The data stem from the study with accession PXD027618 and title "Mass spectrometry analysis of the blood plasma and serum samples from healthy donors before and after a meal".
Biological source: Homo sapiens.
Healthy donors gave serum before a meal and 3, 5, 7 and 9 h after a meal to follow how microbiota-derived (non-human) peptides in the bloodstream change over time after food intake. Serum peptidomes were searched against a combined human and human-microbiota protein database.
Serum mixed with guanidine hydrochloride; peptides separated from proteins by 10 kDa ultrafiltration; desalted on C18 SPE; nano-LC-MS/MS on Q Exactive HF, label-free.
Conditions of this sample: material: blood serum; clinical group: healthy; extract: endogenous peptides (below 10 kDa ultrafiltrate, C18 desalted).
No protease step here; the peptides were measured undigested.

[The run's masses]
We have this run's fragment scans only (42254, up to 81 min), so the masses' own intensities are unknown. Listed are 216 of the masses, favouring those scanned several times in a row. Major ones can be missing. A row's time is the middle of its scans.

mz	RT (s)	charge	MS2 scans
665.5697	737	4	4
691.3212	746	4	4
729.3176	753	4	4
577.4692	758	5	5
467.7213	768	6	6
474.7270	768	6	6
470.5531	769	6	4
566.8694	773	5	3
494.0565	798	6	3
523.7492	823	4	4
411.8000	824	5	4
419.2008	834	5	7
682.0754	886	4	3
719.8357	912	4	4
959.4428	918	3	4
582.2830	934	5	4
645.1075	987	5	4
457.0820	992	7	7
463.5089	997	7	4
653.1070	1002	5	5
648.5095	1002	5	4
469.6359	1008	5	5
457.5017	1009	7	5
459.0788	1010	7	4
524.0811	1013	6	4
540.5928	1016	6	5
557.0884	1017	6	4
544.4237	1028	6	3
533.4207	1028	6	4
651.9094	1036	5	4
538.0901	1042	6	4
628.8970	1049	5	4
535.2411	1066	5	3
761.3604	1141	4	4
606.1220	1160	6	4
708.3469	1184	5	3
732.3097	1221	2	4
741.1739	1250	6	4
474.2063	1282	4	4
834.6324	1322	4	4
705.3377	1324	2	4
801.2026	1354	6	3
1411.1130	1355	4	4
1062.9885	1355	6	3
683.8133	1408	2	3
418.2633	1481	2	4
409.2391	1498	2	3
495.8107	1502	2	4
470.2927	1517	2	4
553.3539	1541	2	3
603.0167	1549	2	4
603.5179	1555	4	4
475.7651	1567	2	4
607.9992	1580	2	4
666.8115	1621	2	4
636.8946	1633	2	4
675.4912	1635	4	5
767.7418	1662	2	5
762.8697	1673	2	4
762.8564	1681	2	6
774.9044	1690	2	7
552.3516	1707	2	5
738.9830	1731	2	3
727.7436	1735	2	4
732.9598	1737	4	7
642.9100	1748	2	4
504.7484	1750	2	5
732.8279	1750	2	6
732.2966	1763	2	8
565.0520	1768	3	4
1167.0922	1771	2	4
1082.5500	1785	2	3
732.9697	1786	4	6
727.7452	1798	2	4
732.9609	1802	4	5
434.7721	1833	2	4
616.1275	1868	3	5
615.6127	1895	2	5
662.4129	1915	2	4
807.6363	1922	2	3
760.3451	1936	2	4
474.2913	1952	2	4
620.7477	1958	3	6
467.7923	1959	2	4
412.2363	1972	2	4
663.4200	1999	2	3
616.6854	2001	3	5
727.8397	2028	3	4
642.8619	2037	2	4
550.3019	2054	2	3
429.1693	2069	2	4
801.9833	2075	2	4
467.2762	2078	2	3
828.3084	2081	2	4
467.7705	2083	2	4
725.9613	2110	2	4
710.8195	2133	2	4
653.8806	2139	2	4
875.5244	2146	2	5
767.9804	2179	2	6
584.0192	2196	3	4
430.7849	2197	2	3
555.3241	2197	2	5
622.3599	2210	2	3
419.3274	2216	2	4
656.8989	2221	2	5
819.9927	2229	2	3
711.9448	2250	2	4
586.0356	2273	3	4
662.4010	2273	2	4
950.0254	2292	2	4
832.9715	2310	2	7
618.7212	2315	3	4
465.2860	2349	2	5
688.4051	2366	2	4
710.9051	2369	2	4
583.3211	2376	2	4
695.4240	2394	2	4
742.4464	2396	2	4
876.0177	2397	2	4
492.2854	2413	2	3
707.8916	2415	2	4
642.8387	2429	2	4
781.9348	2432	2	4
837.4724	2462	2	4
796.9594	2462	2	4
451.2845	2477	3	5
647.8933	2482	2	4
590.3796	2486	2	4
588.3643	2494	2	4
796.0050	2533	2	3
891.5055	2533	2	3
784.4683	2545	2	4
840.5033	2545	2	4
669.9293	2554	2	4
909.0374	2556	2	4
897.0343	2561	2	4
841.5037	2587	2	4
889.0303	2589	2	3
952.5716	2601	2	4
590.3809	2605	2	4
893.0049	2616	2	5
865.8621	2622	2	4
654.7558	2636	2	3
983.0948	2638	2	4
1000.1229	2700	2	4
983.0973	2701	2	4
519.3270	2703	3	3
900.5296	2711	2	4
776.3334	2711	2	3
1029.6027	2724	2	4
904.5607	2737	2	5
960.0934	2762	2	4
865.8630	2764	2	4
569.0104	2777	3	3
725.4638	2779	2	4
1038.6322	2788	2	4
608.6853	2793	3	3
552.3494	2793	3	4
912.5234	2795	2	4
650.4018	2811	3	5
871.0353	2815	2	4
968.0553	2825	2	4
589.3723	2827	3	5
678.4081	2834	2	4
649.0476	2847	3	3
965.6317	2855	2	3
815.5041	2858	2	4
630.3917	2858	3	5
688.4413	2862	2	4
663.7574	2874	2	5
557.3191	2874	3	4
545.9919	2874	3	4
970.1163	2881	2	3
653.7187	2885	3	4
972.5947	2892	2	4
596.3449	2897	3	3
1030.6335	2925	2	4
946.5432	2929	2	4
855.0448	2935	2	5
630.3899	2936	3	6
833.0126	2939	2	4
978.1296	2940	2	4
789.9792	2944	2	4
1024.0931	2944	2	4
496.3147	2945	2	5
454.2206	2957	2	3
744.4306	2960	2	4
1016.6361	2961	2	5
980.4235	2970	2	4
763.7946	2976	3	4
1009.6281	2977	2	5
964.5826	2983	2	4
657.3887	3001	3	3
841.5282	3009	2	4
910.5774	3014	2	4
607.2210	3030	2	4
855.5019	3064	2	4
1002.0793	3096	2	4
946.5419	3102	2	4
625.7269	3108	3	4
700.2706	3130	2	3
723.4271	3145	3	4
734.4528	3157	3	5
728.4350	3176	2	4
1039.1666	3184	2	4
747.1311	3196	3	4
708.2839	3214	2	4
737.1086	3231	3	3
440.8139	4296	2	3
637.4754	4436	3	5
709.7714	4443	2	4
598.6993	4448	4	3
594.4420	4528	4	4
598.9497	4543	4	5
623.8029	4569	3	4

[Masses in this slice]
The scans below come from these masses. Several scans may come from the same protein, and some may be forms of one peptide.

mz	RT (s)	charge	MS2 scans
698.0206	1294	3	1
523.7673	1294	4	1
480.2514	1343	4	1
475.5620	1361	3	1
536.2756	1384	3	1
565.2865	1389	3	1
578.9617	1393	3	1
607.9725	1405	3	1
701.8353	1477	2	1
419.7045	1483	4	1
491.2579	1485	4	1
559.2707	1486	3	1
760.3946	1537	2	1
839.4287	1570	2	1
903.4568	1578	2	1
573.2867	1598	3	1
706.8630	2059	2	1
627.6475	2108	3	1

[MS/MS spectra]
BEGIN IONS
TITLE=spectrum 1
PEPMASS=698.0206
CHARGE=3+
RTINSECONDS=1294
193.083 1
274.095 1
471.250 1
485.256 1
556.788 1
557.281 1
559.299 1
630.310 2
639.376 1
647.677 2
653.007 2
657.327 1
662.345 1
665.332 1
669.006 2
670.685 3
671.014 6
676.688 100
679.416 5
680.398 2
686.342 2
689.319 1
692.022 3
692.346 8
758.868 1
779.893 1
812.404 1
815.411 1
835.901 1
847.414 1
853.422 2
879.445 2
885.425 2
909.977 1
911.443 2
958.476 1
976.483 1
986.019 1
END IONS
ID: NRQAGAAGSRM[+15.9949]NFRPGVLSS
Confidence: highly likely
Could also be: none in contention
Source protein: Inter-alpha-trypsin inhibitor heavy chain H4 (ITIH4, Q14624)
Peak assignments: 692.35 is precursor-NH3+++ | 692.02 is precursor-H2O+++ | 879.45 is y18-CH4SO++ | 885.43 is b17-NH3++ | 911.44 is y18++ | 193.08 is y2 | 758.87 is b14-NH3++ | 689.32 is b13++ | 559.30 is y6 | 847.41 is y17++ | 485.26 is b10++ | 835.90 is b16-NH3++

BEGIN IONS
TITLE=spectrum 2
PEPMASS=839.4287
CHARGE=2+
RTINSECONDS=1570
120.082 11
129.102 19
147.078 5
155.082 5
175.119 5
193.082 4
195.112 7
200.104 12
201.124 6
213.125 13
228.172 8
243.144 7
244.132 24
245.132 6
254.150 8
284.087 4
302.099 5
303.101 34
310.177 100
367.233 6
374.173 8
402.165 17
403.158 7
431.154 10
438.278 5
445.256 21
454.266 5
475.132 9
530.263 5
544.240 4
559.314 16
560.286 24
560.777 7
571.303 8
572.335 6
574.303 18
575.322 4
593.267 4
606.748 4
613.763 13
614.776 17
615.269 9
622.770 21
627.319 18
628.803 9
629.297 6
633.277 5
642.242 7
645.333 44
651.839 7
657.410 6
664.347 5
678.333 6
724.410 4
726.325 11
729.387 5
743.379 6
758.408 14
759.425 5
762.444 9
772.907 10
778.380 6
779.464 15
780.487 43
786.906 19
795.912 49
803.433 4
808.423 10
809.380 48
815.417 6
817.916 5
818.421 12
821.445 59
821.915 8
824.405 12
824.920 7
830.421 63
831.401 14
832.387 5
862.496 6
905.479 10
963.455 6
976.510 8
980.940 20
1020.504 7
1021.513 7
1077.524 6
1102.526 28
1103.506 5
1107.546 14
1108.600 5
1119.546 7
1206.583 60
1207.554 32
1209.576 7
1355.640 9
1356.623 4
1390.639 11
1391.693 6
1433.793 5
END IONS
ID: AGAAGSRMNFRPGVLSS
Confidence: highly likely
Could also be: none in contention
Source protein: Inter-alpha-trypsin inhibitor heavy chain H4 (ITIH4, Q14624)
Peak assignments: 830.42 is precursor-H2O++ | 1102.53 is b11-NH3 | 560.29 is b11++ | 786.91 is b16++ | 559.31 is y6 | 1107.55 is y10 | 200.10 is b3 | 120.08 is imm F | 1355.64 is b14-NH3 | 628.80 is b13-NH3++ | 571.30 is b7 | 976.51 is y9 | 1119.55 is b11 | 678.33 is b14-NH3++ | 963.46 is b10 | 778.38 is b16-NH3++ | 743.38 is b15++ | 193.08 is y2

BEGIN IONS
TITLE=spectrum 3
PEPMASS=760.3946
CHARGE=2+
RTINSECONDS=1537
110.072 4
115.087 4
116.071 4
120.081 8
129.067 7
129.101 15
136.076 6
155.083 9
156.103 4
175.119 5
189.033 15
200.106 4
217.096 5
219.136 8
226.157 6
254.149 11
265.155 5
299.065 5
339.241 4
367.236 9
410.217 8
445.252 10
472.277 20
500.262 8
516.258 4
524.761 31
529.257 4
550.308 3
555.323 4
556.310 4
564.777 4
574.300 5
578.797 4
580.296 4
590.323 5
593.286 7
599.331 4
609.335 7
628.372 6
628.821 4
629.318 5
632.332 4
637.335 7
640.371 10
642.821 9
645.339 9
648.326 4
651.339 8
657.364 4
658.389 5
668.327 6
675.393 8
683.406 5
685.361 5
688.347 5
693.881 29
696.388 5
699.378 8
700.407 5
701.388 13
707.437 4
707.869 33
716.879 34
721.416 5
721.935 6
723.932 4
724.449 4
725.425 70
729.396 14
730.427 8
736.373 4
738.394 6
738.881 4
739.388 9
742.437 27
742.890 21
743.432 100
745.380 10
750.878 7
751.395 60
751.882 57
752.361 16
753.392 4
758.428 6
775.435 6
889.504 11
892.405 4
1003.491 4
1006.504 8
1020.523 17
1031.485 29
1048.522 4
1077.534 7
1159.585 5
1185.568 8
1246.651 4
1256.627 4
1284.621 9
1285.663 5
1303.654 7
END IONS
ID: GAAGSRMNFRPGVLS
Confidence: almost certain
Could also be: none in contention
Source protein: Inter-alpha-trypsin inhibitor heavy chain H4 (ITIH4, Q14624)
Peak assignments: 751.40 is precursor-H2O++ | 751.88 is precursor-NH3++ | 707.87 is b14++ | 524.76 is b10++ | 1031.49 is b10-NH3 | 472.28 is y5 | 1020.52 is y9 | 889.50 is y8 | 254.15 is PGV internal | 445.25 is y8++ | 1284.62 is b13-NH3 | 367.24 is PGVL internal | 642.82 is b13-NH3++ | 1185.57 is b12-NH3 | 500.26 is b6 | 120.08 is imm F | 219.14 is y2 | 651.34 is b13++ | 129.07 is b2 | 1303.65 is y12-NH3 | 593.29 is b12-NH3++ | 775.44 is y7 | 628.37 is y6 | 758.43 is y7-NH3 | 1159.59 is y10-NH3 | 1048.52 is b10 | 892.41 is b9 | 564.78 is b11-NH3++ | 1246.65 is y11-NH3 | 200.11 is b3 | 580.30 is y10-NH3++ | 1003.49 is y9-NH3 | 632.33 is y11++ | 516.26 is b10-NH3++

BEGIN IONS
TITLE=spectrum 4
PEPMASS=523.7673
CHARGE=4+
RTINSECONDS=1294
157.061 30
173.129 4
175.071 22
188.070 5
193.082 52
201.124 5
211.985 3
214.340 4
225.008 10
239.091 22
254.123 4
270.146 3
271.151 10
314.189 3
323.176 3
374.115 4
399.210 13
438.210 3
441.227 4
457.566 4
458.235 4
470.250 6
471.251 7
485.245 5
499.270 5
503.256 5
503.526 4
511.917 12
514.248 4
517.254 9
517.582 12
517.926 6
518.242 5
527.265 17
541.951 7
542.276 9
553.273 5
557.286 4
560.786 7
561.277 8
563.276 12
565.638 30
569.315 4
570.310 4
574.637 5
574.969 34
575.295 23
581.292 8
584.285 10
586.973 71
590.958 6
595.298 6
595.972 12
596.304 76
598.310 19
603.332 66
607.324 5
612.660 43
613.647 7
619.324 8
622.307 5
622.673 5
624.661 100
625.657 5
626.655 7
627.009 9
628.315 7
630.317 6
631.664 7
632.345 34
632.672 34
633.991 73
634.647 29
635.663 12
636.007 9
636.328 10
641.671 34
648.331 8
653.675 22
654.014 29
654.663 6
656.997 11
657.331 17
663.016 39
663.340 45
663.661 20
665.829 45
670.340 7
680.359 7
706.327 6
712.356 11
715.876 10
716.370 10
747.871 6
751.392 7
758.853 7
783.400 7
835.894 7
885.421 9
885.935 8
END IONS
ID: NRQAGAAGSRM[+15.9949]NFRPGVLSS
Confidence: more likely than not
Could also be: NRQAGAAGSRMNFRP[+15.9949]GVLSS - less likely
Same sequence; the site is what is uncertain.
Source protein: Inter-alpha-trypsin inhibitor heavy chain H4 (ITIH4, Q14624)
Peak assignments (best match): 596.30 is b17+++ | 633.99 is b18+++ | 193.08 is y2 | 663.02 is b19+++ | 175.07 is y2-H2O | 598.31 is b6 | 527.27 is b5 | 399.21 is b3 | 511.92 is b14+++ | 563.28 is b16+++ | 712.36 is y13++ | 715.88 is y14-CH4SO++ | 271.15 is b2 | 885.42 is b17-NH3++ | 783.40 is y15++ | 751.39 is y15-CH4SO++ | 835.89 is b16-NH3++ | 680.36 is y13-CH4SO++ | 758.85 is b14-NH3++ | 747.87 is y14++ | 470.25 is b4 | 499.27 is a5 | 485.25 is b10++ | 553.27 is y10-H2O++ | 254.12 is b2-NH3 | 570.31 is a6

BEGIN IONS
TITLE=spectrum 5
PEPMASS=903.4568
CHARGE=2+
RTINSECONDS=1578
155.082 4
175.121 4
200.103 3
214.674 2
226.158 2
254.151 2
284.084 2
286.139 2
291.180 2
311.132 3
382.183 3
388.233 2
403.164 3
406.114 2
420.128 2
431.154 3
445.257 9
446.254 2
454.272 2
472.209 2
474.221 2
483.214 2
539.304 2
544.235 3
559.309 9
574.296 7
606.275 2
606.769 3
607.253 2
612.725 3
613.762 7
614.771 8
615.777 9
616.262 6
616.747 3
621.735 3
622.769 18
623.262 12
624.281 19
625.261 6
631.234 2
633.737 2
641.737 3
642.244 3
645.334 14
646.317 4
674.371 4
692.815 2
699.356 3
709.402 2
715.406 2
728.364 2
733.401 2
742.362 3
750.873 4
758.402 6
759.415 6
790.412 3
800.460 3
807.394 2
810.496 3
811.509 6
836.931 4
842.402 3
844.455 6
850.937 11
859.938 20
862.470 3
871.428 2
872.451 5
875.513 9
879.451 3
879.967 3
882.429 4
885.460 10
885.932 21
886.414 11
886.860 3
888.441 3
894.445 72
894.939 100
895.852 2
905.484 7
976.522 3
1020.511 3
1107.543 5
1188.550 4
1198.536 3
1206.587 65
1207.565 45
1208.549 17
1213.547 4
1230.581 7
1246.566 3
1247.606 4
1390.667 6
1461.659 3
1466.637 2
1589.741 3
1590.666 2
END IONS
Compared with scan 2, the neutral mass is about 128.06 Da heavier. Recurring here: that scan's y6, y9 and y10. Shifted by that mass, divided by the ion's charge: scan 2's b7 to 699.36 (b8 here), b11 to 1247.61 (b12 here), b16++ to 850.94 (b17++ here).
ID: QAGAAGSRMNFRPGVLSS
Confidence: highly likely
Could also be: none in contention
Source protein: Inter-alpha-trypsin inhibitor heavy chain H4 (ITIH4, Q14624)
Peak assignments: 894.94 is precursor-NH3++ | 894.45 is precursor-H2O++ | 850.94 is b17++ | 559.31 is y6 | 1230.58 is b12-NH3 | 844.46 is y8-H2O | 1390.67 is y13-NH3 | 1107.54 is y10 | 1247.61 is b12 | 750.87 is b15++ | 742.36 is b15-NH3++ | 200.10 is b2 | 862.47 is y8 | 311.13 is b4-NH3 | 699.36 is b8 | 976.52 is y9 | 254.15 is PGV internal | 715.41 is y7

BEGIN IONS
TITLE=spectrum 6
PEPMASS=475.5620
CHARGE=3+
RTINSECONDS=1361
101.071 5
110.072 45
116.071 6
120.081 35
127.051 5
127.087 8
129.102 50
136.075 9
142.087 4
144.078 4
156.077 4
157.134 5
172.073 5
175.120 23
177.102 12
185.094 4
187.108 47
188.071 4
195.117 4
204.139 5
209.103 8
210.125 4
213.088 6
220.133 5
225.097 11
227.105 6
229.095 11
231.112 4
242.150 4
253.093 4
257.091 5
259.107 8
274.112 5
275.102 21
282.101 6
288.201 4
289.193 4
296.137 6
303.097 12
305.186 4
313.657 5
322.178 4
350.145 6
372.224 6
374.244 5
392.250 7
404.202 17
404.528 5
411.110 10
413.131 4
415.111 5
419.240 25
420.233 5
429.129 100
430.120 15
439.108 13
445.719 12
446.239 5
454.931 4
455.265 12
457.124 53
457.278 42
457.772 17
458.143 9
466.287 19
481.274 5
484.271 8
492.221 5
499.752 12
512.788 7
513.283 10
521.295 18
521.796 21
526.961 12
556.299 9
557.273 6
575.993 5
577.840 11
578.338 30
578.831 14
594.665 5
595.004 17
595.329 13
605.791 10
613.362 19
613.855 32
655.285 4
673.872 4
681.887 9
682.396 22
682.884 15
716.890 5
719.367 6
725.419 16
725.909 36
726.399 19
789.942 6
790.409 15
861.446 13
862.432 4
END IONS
ID: DVPDHAAYHPFR
Confidence: almost certain
Could also be: none in contention
Source protein: Inter-alpha-trypsin inhibitor heavy chain H4 (ITIH4, Q14624)
Peak assignments: 187.11 is a2 | 110.07 is imm H | 120.08 is imm F | 419.24 is y3 | 175.12 is y1 | 790.41 is y6 | 861.45 is y7 | 499.75 is y8++ | 605.79 is y10++ | 136.08 is imm Y | 556.30 is y4 | 350.15 is PDH internal | 557.27 is y9++ | 719.37 is y5 | 492.22 is PDHAA internal | 655.29 is PDHAAY internal | 210.13 is y3++

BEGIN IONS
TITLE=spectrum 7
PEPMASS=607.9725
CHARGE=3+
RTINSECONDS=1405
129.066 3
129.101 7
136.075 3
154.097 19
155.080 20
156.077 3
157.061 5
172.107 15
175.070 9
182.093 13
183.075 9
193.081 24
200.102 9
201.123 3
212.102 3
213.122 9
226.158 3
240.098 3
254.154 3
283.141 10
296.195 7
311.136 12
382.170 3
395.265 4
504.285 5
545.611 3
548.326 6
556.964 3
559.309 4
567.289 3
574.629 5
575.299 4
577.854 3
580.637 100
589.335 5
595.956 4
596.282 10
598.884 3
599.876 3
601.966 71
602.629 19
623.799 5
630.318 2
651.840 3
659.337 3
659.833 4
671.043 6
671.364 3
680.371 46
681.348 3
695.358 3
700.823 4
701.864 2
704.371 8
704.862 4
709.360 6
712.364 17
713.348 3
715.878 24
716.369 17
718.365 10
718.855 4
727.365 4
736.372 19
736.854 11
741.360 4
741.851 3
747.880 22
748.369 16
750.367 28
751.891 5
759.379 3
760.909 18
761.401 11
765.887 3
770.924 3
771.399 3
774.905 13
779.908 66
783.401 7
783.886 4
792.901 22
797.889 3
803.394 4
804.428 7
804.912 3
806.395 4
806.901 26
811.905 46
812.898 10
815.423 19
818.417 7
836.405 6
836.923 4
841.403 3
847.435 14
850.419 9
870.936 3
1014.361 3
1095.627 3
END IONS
Relative to scan 2, the neutral mass is about 144.05 Da heavier. Recurring here: scan 2's y2 and y6. Shifted by that mass, divided by the ion's charge: scan 2's b15++ to 815.42 (b16++ here).
ID: QAGAAGSRM[+15.9949]NFRPGVLSS
Confidence: highly likely
Could also be: none in contention
Source protein: Inter-alpha-trypsin inhibitor heavy chain H4 (ITIH4, Q14624)
Peak assignments: 601.97 is precursor-H2O+++ | 779.91 is y16-CH4SO++ | 811.91 is y16++ | 750.37 is b15-NH3++ | 806.90 is b16-NH3++ | 715.88 is y14-CH4SO++ | 193.08 is y2 | 747.88 is y14++ | 815.42 is b16++ | 712.36 is y13++ | 172.11 is a2 | 847.44 is y17++ | 182.09 is b2-H2O | 311.14 is b4-NH3 | 183.08 is b2-NH3 | 200.10 is b2 | 175.07 is y2-H2O | 850.42 is b17-NH3++ | 783.40 is y15++ | 623.80 is b12-NH3++ | 700.82 is b14-NH3++ | 803.39 is y16-NH3++ | 559.31 is y6 | 240.10 is b3-NH3 | 382.17 is b5-NH3 | 681.35 is b8-H2O

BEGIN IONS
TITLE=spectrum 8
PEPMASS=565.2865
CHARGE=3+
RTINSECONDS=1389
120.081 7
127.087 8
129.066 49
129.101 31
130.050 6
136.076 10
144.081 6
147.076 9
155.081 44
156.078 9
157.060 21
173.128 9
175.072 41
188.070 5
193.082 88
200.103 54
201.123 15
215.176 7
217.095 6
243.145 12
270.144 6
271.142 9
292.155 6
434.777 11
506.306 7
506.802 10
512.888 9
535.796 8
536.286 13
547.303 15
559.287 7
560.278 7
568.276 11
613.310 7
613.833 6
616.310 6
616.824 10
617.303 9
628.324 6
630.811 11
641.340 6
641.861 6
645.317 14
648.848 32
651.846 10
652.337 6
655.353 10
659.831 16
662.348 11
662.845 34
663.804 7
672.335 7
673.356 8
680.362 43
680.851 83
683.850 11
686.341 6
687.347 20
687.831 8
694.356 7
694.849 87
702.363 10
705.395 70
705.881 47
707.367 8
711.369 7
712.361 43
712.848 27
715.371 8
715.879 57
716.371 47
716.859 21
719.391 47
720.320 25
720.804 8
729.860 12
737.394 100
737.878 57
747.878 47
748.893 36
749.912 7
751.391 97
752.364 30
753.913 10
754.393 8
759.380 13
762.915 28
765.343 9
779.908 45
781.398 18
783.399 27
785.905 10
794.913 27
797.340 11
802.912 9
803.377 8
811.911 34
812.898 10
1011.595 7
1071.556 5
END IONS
Relative to scan 2, the neutral mass is about 15.99 Da heavier. The peaks in common include that scan's b3 and y2. Shifted by that mass, divided by the ion's charge: scan 2's b11++ to 568.28, b15++ to 751.39, b16++ to 794.91.
ID: AGAAGSRM[+15.9949]NFRPGVLSS
Confidence: highly likely
Could also be: none in contention
Source protein: Inter-alpha-trypsin inhibitor heavy chain H4 (ITIH4, Q14624)
Peak assignments: 751.39 is b15++ | 193.08 is y2 | 694.85 is b14++ | 715.88 is y14-CH4SO++ | 200.10 is b3 | 129.07 is b2 | 747.88 is y14++ | 779.91 is y16-CH4SO++ | 680.36 is y13-CH4SO++ | 712.36 is y13++ | 175.07 is y2-H2O | 811.91 is y16++ | 783.40 is y15++ | 794.91 is b16++ | 645.32 is b13++ | 243.15 is a4 | 568.28 is b11++ | 683.85 is y12++ | 785.91 is b16-H2O++ | 271.14 is b4 | 802.91 is y16-H2O++ | 120.08 is imm F | 559.29 is precursor-H2O+++ | 686.34 is b14-NH3++

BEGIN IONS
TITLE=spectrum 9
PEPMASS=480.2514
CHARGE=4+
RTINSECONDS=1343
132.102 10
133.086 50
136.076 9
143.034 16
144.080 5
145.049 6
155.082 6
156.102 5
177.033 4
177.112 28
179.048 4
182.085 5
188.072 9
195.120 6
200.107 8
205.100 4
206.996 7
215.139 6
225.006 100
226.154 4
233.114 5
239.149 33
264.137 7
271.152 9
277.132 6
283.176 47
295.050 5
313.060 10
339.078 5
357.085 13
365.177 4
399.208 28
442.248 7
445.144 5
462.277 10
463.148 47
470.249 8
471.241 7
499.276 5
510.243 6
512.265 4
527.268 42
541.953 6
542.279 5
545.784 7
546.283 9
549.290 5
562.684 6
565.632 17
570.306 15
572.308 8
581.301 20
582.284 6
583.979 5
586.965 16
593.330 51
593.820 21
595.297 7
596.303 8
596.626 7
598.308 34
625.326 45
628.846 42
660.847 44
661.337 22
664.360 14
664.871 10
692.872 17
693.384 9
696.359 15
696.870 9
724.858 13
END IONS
ID: NRQAGAAGSRM[+15.9949]NFRPGVL
Confidence: more likely than not
Could also be: NRQAGAAGSRMNFRP[+15.9949]GVL - less likely
Same sequence; the site is what is uncertain.
Source protein: Inter-alpha-trypsin inhibitor heavy chain H4 (ITIH4, Q14624)
Peak assignments (best match): 593.33 is y11-CH4SO++ | 625.33 is y11++ | 660.85 is y12++ | 628.85 is y12-CH4SO++ | 527.27 is b5 | 598.31 is b6 | 399.21 is b3 | 696.36 is y13++ | 570.31 is a6 | 132.10 is y1 | 271.15 is b2 | 200.11 is b3++ | 470.25 is b4 | 596.30 is b17+++ | 264.14 is b5++ | 510.24 is b5-NH3 | 499.28 is a5

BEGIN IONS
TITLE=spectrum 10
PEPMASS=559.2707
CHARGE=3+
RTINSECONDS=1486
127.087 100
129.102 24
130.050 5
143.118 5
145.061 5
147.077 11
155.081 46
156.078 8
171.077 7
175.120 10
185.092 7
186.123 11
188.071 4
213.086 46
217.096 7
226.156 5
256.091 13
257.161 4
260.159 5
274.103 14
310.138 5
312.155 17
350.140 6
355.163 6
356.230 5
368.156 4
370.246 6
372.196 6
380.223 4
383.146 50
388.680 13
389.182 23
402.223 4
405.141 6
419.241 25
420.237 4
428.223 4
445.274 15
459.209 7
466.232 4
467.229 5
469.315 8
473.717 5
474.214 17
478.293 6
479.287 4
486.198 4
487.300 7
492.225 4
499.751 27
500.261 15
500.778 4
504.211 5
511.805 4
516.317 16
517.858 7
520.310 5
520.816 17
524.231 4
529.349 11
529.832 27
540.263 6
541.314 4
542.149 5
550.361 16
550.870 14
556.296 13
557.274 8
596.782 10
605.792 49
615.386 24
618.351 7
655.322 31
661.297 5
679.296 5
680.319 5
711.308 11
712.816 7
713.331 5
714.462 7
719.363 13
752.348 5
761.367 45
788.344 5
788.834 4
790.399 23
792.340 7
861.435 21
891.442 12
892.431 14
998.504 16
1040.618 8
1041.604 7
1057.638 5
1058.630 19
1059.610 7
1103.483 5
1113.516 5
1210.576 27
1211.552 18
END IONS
Relative to scan 6, this peptide measures about 251.13 Da heavier. The peaks in common include scan 6's y3, y4, y5, y6, y7, y8++, y9++ and y10++.
ID: GPPDVPDHAAYHPFR
Confidence: almost certain
Could also be: none in contention
Source protein: Inter-alpha-trypsin inhibitor heavy chain H4 (ITIH4, Q14624)
Peak assignments: 127.09 is a2 | 605.79 is y10++ | 155.08 is b2 | 761.37 is y13++ | 655.32 is y11++ | 1210.58 is y10 | 499.75 is y8++ | 419.24 is y3 | 790.40 is y6 | 861.44 is y7 | 312.16 is PDV internal | 998.50 is y8 | 556.30 is y4 | 719.36 is y5 | 596.78 is y10-H2O++ | 175.12 is y1 | 557.27 is y9++ | 540.26 is y14+++ | 310.14 is PPD internal | 752.35 is y13-H2O++ | 661.30 is PDVPDH internal | 1113.52 is y9 | 466.23 is b5

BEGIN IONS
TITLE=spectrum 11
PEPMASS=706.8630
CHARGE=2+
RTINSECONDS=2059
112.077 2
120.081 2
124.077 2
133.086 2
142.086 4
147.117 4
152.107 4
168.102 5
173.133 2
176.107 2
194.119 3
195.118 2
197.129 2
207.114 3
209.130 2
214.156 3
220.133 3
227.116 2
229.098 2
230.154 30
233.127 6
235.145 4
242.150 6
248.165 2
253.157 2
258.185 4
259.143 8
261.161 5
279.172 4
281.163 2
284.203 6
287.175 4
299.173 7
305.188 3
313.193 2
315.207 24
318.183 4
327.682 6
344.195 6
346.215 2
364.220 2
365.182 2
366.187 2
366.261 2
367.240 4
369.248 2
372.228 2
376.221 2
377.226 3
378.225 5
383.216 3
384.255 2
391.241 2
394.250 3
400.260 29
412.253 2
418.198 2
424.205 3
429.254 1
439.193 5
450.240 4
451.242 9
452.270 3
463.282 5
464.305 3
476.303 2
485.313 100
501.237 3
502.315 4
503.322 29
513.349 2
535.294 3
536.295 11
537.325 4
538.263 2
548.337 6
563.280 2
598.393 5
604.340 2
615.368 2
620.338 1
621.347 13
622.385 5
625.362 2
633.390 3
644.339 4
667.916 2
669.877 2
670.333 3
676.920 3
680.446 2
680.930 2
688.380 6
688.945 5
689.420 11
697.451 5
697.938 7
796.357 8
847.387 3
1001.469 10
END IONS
ID: QLGLPGPPDVPDHA
Confidence: highly likely
Could also be: none in contention
Source protein: Inter-alpha-trypsin inhibitor heavy chain H4 (ITIH4, Q14624)
Peak assignments: 1001.47 is y10 | 299.17 is b3 | 242.15 is b2 | 439.19 is y4 | 847.39 is y8 | 424.21 is y8++ | 214.16 is a2 | 501.24 is y10++ | 394.25 is b4-H2O | 538.26 is y5 | 412.25 is b4 | 281.16 is b3-H2O | 227.12 is y2

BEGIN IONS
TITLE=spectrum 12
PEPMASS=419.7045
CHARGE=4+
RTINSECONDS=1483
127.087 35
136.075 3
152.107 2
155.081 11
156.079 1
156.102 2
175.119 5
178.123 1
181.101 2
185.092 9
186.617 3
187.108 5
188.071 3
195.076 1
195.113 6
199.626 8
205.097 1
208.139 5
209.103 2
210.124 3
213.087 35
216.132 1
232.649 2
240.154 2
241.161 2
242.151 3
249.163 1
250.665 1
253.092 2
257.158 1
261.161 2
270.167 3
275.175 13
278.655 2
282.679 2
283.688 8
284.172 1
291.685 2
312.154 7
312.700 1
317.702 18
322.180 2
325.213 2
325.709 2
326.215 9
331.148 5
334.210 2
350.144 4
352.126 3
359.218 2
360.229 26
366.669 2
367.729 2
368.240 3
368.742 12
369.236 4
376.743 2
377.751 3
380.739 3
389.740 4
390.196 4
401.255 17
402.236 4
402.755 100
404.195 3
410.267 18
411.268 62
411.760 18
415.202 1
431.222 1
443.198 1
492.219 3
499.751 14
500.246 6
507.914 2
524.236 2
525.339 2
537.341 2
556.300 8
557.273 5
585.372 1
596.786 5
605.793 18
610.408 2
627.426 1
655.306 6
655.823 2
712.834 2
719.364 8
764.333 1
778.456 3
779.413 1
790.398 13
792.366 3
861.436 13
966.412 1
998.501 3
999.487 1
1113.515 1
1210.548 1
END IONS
The same neutral mass as scan 10, at another charge and at about the same time. The peaks in common include scan 10's y5, y6, y7, y8, y8++, y9, y9++ and y10++.
ID: GPPDVPDHAAYHPFR
Confidence: almost certain
Could also be: none in contention
Source protein: Inter-alpha-trypsin inhibitor heavy chain H4 (ITIH4, Q14624)
Peak assignments: 127.09 is a2 | 605.79 is y10++ | 499.75 is y8++ | 790.40 is y6 | 861.44 is y7 | 155.08 is b2 | 556.30 is y4 | 719.36 is y5 | 312.15 is PDV internal | 175.12 is y1 | 557.27 is y9++ | 596.79 is y10-H2O++ | 350.14 is PDH internal | 210.12 is y3++ | 404.20 is y10+++ | 998.50 is y8 | 492.22 is PDHAA internal | 136.08 is imm Y | 712.83 is y12++ | 524.24 is PDVPD internal | 278.66 is y4++ | 507.91 is y13+++ | 431.22 is y7++ | 415.20 is precursor-H2O++++ | 1113.52 is y9

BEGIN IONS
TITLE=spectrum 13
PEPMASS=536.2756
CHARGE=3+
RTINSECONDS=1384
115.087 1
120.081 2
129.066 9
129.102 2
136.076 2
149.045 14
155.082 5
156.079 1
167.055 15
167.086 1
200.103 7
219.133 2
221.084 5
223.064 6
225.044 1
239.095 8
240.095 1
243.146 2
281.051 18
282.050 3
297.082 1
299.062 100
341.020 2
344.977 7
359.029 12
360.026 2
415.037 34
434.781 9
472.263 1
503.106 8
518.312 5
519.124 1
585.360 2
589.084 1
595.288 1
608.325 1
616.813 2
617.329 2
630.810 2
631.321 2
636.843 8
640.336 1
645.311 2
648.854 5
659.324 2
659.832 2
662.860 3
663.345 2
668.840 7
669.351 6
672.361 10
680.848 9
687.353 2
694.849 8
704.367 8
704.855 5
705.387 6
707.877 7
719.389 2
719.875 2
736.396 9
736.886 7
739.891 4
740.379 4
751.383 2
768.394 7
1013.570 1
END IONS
Relative to scan 8, the neutral mass is about 87.03 Da lighter. Recurring here: scan 8's b2, b3, b13++, b14++ and b15++. Moved by the same mass, divided by the ion's charge: scan 8's y12++ to 640.34 (y11++ here), y13++ to 668.84 (y12++ here), y14++ to 704.37 (y13++ here), y15++ to 739.89 (y14++ here), y16++ to 768.39 (y15++ here).
ID: AGAAGSRM[+15.9949]NFRPGVLS
Confidence: highly likely
Could also be: AGAAGSRMNFRP[+15.9949]GVLS - less likely
Same sequence; the site is what is uncertain.
Source protein: Inter-alpha-trypsin inhibitor heavy chain H4 (ITIH4, Q14624)
Peak assignments (best match): 672.36 is y13-CH4SO++ | 736.40 is y15-CH4SO++ | 129.07 is b2 | 704.37 is y13++ | 636.84 is y12-CH4SO++ | 694.85 is b14++ | 768.39 is y15++ | 668.84 is y12++ | 200.10 is b3 | 739.89 is y14++ | 659.83 is y12-H2O++ | 219.13 is y2 | 645.31 is b13++ | 616.81 is b12++ | 631.32 is y11-H2O++ | 751.38 is b15++ | 120.08 is imm F | 640.34 is y11++

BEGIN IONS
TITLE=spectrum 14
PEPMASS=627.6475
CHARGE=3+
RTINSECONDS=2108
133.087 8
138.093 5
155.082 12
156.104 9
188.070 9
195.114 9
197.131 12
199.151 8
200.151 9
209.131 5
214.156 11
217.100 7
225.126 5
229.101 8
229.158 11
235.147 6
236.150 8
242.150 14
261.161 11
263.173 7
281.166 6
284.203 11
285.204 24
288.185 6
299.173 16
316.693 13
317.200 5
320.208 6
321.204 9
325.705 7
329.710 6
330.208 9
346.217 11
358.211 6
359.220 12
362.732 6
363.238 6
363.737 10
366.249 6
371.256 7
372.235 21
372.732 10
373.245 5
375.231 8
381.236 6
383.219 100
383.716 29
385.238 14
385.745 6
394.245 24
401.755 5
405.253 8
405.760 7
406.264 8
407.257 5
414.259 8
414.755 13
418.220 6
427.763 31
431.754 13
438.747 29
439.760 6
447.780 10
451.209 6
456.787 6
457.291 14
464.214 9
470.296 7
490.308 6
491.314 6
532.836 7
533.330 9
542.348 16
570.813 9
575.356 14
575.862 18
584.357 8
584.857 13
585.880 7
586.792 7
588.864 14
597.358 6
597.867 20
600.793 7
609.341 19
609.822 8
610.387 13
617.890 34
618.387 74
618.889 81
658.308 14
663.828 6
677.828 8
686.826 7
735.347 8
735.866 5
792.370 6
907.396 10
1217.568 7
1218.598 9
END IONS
Compared with scan 11, the neutral mass is about 468.21 Da heavier. Shared peaks include that scan's b2 and b3. Shifted by that mass, divided by the ion's charge: that scan's y4 to 907.40 (y8 here), y8++ to 658.31 (y12++ here), y10++ to 735.35 (y14++ here).
ID: QLGLPGPPDVPDHAAYHP
Confidence: highly likely
Could also be: none in contention
Source protein: Inter-alpha-trypsin inhibitor heavy chain H4 (ITIH4, Q14624)
Peak assignments: 394.25 is b4-H2O | 299.17 is b3 | 658.31 is y12++ | 242.15 is b2 | 214.16 is a2 | 907.40 is y8 | 735.35 is y14++ | 686.83 is y13++ | 281.17 is b3-H2O | 225.13 is b2-NH3

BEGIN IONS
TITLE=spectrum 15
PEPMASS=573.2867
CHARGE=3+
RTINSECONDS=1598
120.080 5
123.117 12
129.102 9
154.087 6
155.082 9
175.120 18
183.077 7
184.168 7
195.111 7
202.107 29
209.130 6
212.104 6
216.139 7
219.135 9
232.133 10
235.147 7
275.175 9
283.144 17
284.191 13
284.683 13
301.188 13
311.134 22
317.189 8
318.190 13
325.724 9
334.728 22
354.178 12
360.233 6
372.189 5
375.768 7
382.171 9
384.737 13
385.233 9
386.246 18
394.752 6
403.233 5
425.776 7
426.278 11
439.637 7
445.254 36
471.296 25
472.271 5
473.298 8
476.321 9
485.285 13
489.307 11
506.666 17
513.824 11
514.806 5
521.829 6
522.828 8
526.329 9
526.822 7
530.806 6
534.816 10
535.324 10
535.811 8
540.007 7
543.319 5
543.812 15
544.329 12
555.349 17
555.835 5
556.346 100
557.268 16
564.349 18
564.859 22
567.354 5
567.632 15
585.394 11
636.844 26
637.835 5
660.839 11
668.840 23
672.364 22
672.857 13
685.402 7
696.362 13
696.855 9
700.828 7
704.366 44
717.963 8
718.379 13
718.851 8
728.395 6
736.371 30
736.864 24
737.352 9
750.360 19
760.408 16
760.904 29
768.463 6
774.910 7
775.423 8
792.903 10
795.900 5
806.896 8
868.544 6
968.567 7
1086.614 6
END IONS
Compared with scan 13, this peptide measures about 111.03 Da heavier. The peaks in common include that scan's y2, y12++ and y13++. Shifted by that mass, divided by the ion's charge: scan 13's b3 to 311.13 (b4 here), b13++ to 700.83 (b14++ here), b14++ to 750.36 (b15++ here), b15++ to 806.90 (b16++ here).
ID: [-17.0265]-QAGAAGSRM[+15.9949]NFRPGVLS
Confidence: highly likely
Could also be: [-17.0265]-QAGAAGSRMNFRP[+15.9949]GVLS - less likely
Same sequence; the site is what is uncertain.
Source protein: Inter-alpha-trypsin inhibitor heavy chain H4 (ITIH4, Q14624)
Peak assignments (best match): 704.37 is y13++ | 445.25 is y8++ | 636.84 is y12-CH4SO++ | 668.84 is y12++ | 672.36 is y13-CH4SO++ | 311.13 is b4 | 750.36 is b15++ | 354.18 is a5 | 155.08 is a2 | 382.17 is b5 | 219.14 is y2 | 806.90 is b16++ | 183.08 is b2 | 700.83 is b14++ | 212.10 is a3 | 120.08 is imm F | 472.27 is y5

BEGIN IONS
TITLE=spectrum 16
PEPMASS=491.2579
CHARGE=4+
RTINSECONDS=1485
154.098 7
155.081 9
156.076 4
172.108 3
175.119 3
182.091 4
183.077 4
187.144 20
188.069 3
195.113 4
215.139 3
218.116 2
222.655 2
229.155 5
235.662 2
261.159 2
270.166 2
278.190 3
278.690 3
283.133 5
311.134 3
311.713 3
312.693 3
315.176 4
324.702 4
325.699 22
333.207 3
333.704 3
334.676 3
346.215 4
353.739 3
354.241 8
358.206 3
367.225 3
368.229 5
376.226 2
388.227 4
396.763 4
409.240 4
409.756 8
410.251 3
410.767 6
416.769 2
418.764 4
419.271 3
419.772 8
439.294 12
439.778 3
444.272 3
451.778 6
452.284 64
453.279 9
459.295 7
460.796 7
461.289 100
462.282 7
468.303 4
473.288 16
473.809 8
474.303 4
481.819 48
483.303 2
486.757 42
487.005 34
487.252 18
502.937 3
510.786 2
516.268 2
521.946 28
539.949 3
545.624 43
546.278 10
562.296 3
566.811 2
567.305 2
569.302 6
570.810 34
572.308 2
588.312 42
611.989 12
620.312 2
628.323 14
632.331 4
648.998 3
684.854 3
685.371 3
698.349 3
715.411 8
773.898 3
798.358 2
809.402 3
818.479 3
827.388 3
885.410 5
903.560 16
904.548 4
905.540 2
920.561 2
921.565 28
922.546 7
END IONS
ID: QAGAAGSRMNFRPGVLSSR
Confidence: almost certain
Could also be: none in contention
Source protein: Inter-alpha-trypsin inhibitor heavy chain H4 (ITIH4, Q14624)
Peak assignments: 545.62 is y15+++ | 486.76 is precursor-H2O++++ | 588.31 is y17+++ | 487.01 is precursor-NH3++++ | 521.95 is y14+++ | 487.25 is precursor-NH3++++ isotope | 611.99 is y18+++ | 715.41 is y7 | 569.30 is y16+++ | 183.08 is b2-NH3 | 632.33 is y11++ | 182.09 is b2-H2O | 311.13 is b4-NH3 | 410.25 is RPGV internal | 172.11 is a2 | 358.21 is y7++ | 175.12 is y1 | 773.90 is y14-NH3++ | 502.94 is y13+++ | 566.81 is y10++

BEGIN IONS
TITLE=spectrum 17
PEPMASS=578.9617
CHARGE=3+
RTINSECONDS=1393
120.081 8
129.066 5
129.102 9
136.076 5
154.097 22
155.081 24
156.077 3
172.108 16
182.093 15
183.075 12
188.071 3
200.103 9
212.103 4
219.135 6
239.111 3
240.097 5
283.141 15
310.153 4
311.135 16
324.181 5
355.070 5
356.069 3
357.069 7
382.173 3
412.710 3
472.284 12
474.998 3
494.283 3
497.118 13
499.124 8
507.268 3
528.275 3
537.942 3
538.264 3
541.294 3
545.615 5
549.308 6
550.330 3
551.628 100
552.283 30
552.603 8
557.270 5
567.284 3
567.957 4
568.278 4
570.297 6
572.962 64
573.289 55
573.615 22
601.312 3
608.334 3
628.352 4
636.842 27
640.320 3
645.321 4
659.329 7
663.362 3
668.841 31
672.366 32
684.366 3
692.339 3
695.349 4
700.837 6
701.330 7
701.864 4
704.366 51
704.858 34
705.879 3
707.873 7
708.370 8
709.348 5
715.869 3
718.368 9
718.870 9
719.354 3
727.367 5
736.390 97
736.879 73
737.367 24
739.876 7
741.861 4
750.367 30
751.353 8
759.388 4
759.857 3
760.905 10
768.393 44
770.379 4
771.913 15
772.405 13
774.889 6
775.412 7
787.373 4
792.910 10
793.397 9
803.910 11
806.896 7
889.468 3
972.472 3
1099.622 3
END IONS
Against scan 15, this peptide measures about 17.02 Da heavier. Shared peaks include scan 15's y2, y12++ and y13++. Moved by the same mass, divided by the ion's charge: that scan's b2 to 200.10, b14++ to 709.35.
ID: QAGAAGSRM[+15.9949]NFRPGVLS
Confidence: highly likely
Could also be: none in contention
Source protein: Inter-alpha-trypsin inhibitor heavy chain H4 (ITIH4, Q14624)
Peak assignments: 736.39 is y15-CH4SO++ | 572.96 is precursor-H2O+++ | 573.29 is precursor-NH3+++ | 704.37 is y13++ | 768.39 is y15++ | 672.37 is y13-CH4SO++ | 668.84 is y12++ | 750.37 is b15-NH3++ | 636.84 is y12-CH4SO++ | 311.14 is b4-NH3 | 172.11 is a2 | 182.09 is b2-H2O | 771.91 is y16-CH4SO++ | 183.08 is b2-NH3 | 472.28 is y5 | 803.91 is y16++ | 200.10 is b2 | 120.08 is imm F | 739.88 is y14++ | 806.90 is b16-NH3++ | 700.84 is b14-NH3++ | 219.14 is y2 | 240.10 is b3-NH3 | 709.35 is b14++ | 310.15 is b4-H2O | 695.35 is y13-H2O++ | 759.39 is y15-H2O++ | 608.33 is y11-CH4SO++ | 640.32 is y11++ | 382.17 is b5-NH3 | 239.11 is b3-H2O

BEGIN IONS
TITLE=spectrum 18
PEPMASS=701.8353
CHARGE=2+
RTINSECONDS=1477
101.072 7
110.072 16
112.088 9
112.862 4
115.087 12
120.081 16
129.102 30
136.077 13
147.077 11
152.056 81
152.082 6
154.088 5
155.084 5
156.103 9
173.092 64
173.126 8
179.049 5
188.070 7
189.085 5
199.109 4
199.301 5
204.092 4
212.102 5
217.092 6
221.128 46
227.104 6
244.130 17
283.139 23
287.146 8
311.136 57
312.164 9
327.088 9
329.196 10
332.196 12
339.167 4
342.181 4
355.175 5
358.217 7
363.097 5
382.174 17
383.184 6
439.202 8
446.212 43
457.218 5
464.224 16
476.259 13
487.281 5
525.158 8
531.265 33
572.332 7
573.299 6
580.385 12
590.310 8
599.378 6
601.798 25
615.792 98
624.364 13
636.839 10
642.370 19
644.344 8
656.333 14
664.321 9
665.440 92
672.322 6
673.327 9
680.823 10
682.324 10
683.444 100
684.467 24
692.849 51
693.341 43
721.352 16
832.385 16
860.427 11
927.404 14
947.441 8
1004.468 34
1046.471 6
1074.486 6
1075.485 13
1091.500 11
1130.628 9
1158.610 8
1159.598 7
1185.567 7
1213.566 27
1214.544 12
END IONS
ID: [-17.0265]-QAGAAGSRMNFRPG
Confidence: almost certain
Could also be: none in contention
Source protein: Inter-alpha-trypsin inhibitor heavy chain H4 (ITIH4, Q14624)
Peak assignments: 615.79 is b12++ | 173.09 is y2 | 311.14 is b4 | 1004.47 is y9-NH3 | 1213.57 is b12-NH3 | 601.80 is y12-H2O++ | 283.14 is a4 | 382.17 is b5 | 120.08 is imm F | 721.35 is y6 | 927.40 is b10 | 476.26 is y4 | 860.43 is y7-NH3 | 329.20 is y3 | 682.32 is b8 | 664.32 is b13++ | 112.09 is imm R-NH3 | 312.16 is y3-NH3 | 590.31 is y5 | 947.44 is y8-NH3 | 439.20 is b6 | 101.07 is imm Q | 1074.49 is b11 | 212.10 is a3 | 155.08 is a2

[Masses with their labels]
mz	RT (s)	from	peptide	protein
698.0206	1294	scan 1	NRQAGAAGSRM[+15.9949]NFRPGVLSS	ITIH4
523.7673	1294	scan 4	NRQAGAAGSRM[+15.9949]NFRPGVLSS (site uncertain)	ITIH4
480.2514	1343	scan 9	NRQAGAAGSRM[+15.9949]NFRPGVL (site uncertain)	ITIH4
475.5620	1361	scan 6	DVPDHAAYHPFR	ITIH4
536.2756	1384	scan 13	AGAAGSRM[+15.9949]NFRPGVLS (site uncertain)	ITIH4
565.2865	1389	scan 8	AGAAGSRM[+15.9949]NFRPGVLSS	ITIH4
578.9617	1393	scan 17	QAGAAGSRM[+15.9949]NFRPGVLS	ITIH4
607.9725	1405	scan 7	QAGAAGSRM[+15.9949]NFRPGVLSS	ITIH4
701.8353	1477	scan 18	[-17.0265]-QAGAAGSRMNFRPG	ITIH4
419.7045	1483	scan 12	GPPDVPDHAAYHPFR	ITIH4
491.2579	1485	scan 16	QAGAAGSRMNFRPGVLSSR	ITIH4
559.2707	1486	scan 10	GPPDVPDHAAYHPFR	ITIH4
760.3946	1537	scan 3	GAAGSRMNFRPGVLS	ITIH4
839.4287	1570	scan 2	AGAAGSRMNFRPGVLSS	ITIH4
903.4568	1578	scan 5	QAGAAGSRMNFRPGVLSS	ITIH4
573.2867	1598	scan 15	[-17.0265]-QAGAAGSRM[+15.9949]NFRPGVLS (site uncertain)	ITIH4
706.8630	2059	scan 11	QLGLPGPPDVPDHA	ITIH4
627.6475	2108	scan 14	QLGLPGPPDVPDHAAYHP	ITIH4

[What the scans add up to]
- Scans 1, 2, 3, 4, 5, 6, 7, 8, 9, 10, 11, 12, 13, 14, 15, 16, 17 and 18: 13 peptides of Inter-alpha-trypsin inhibitor heavy chain H4 (ITIH4, Q14624). These scans cover residues 648-688 of its 930 residues.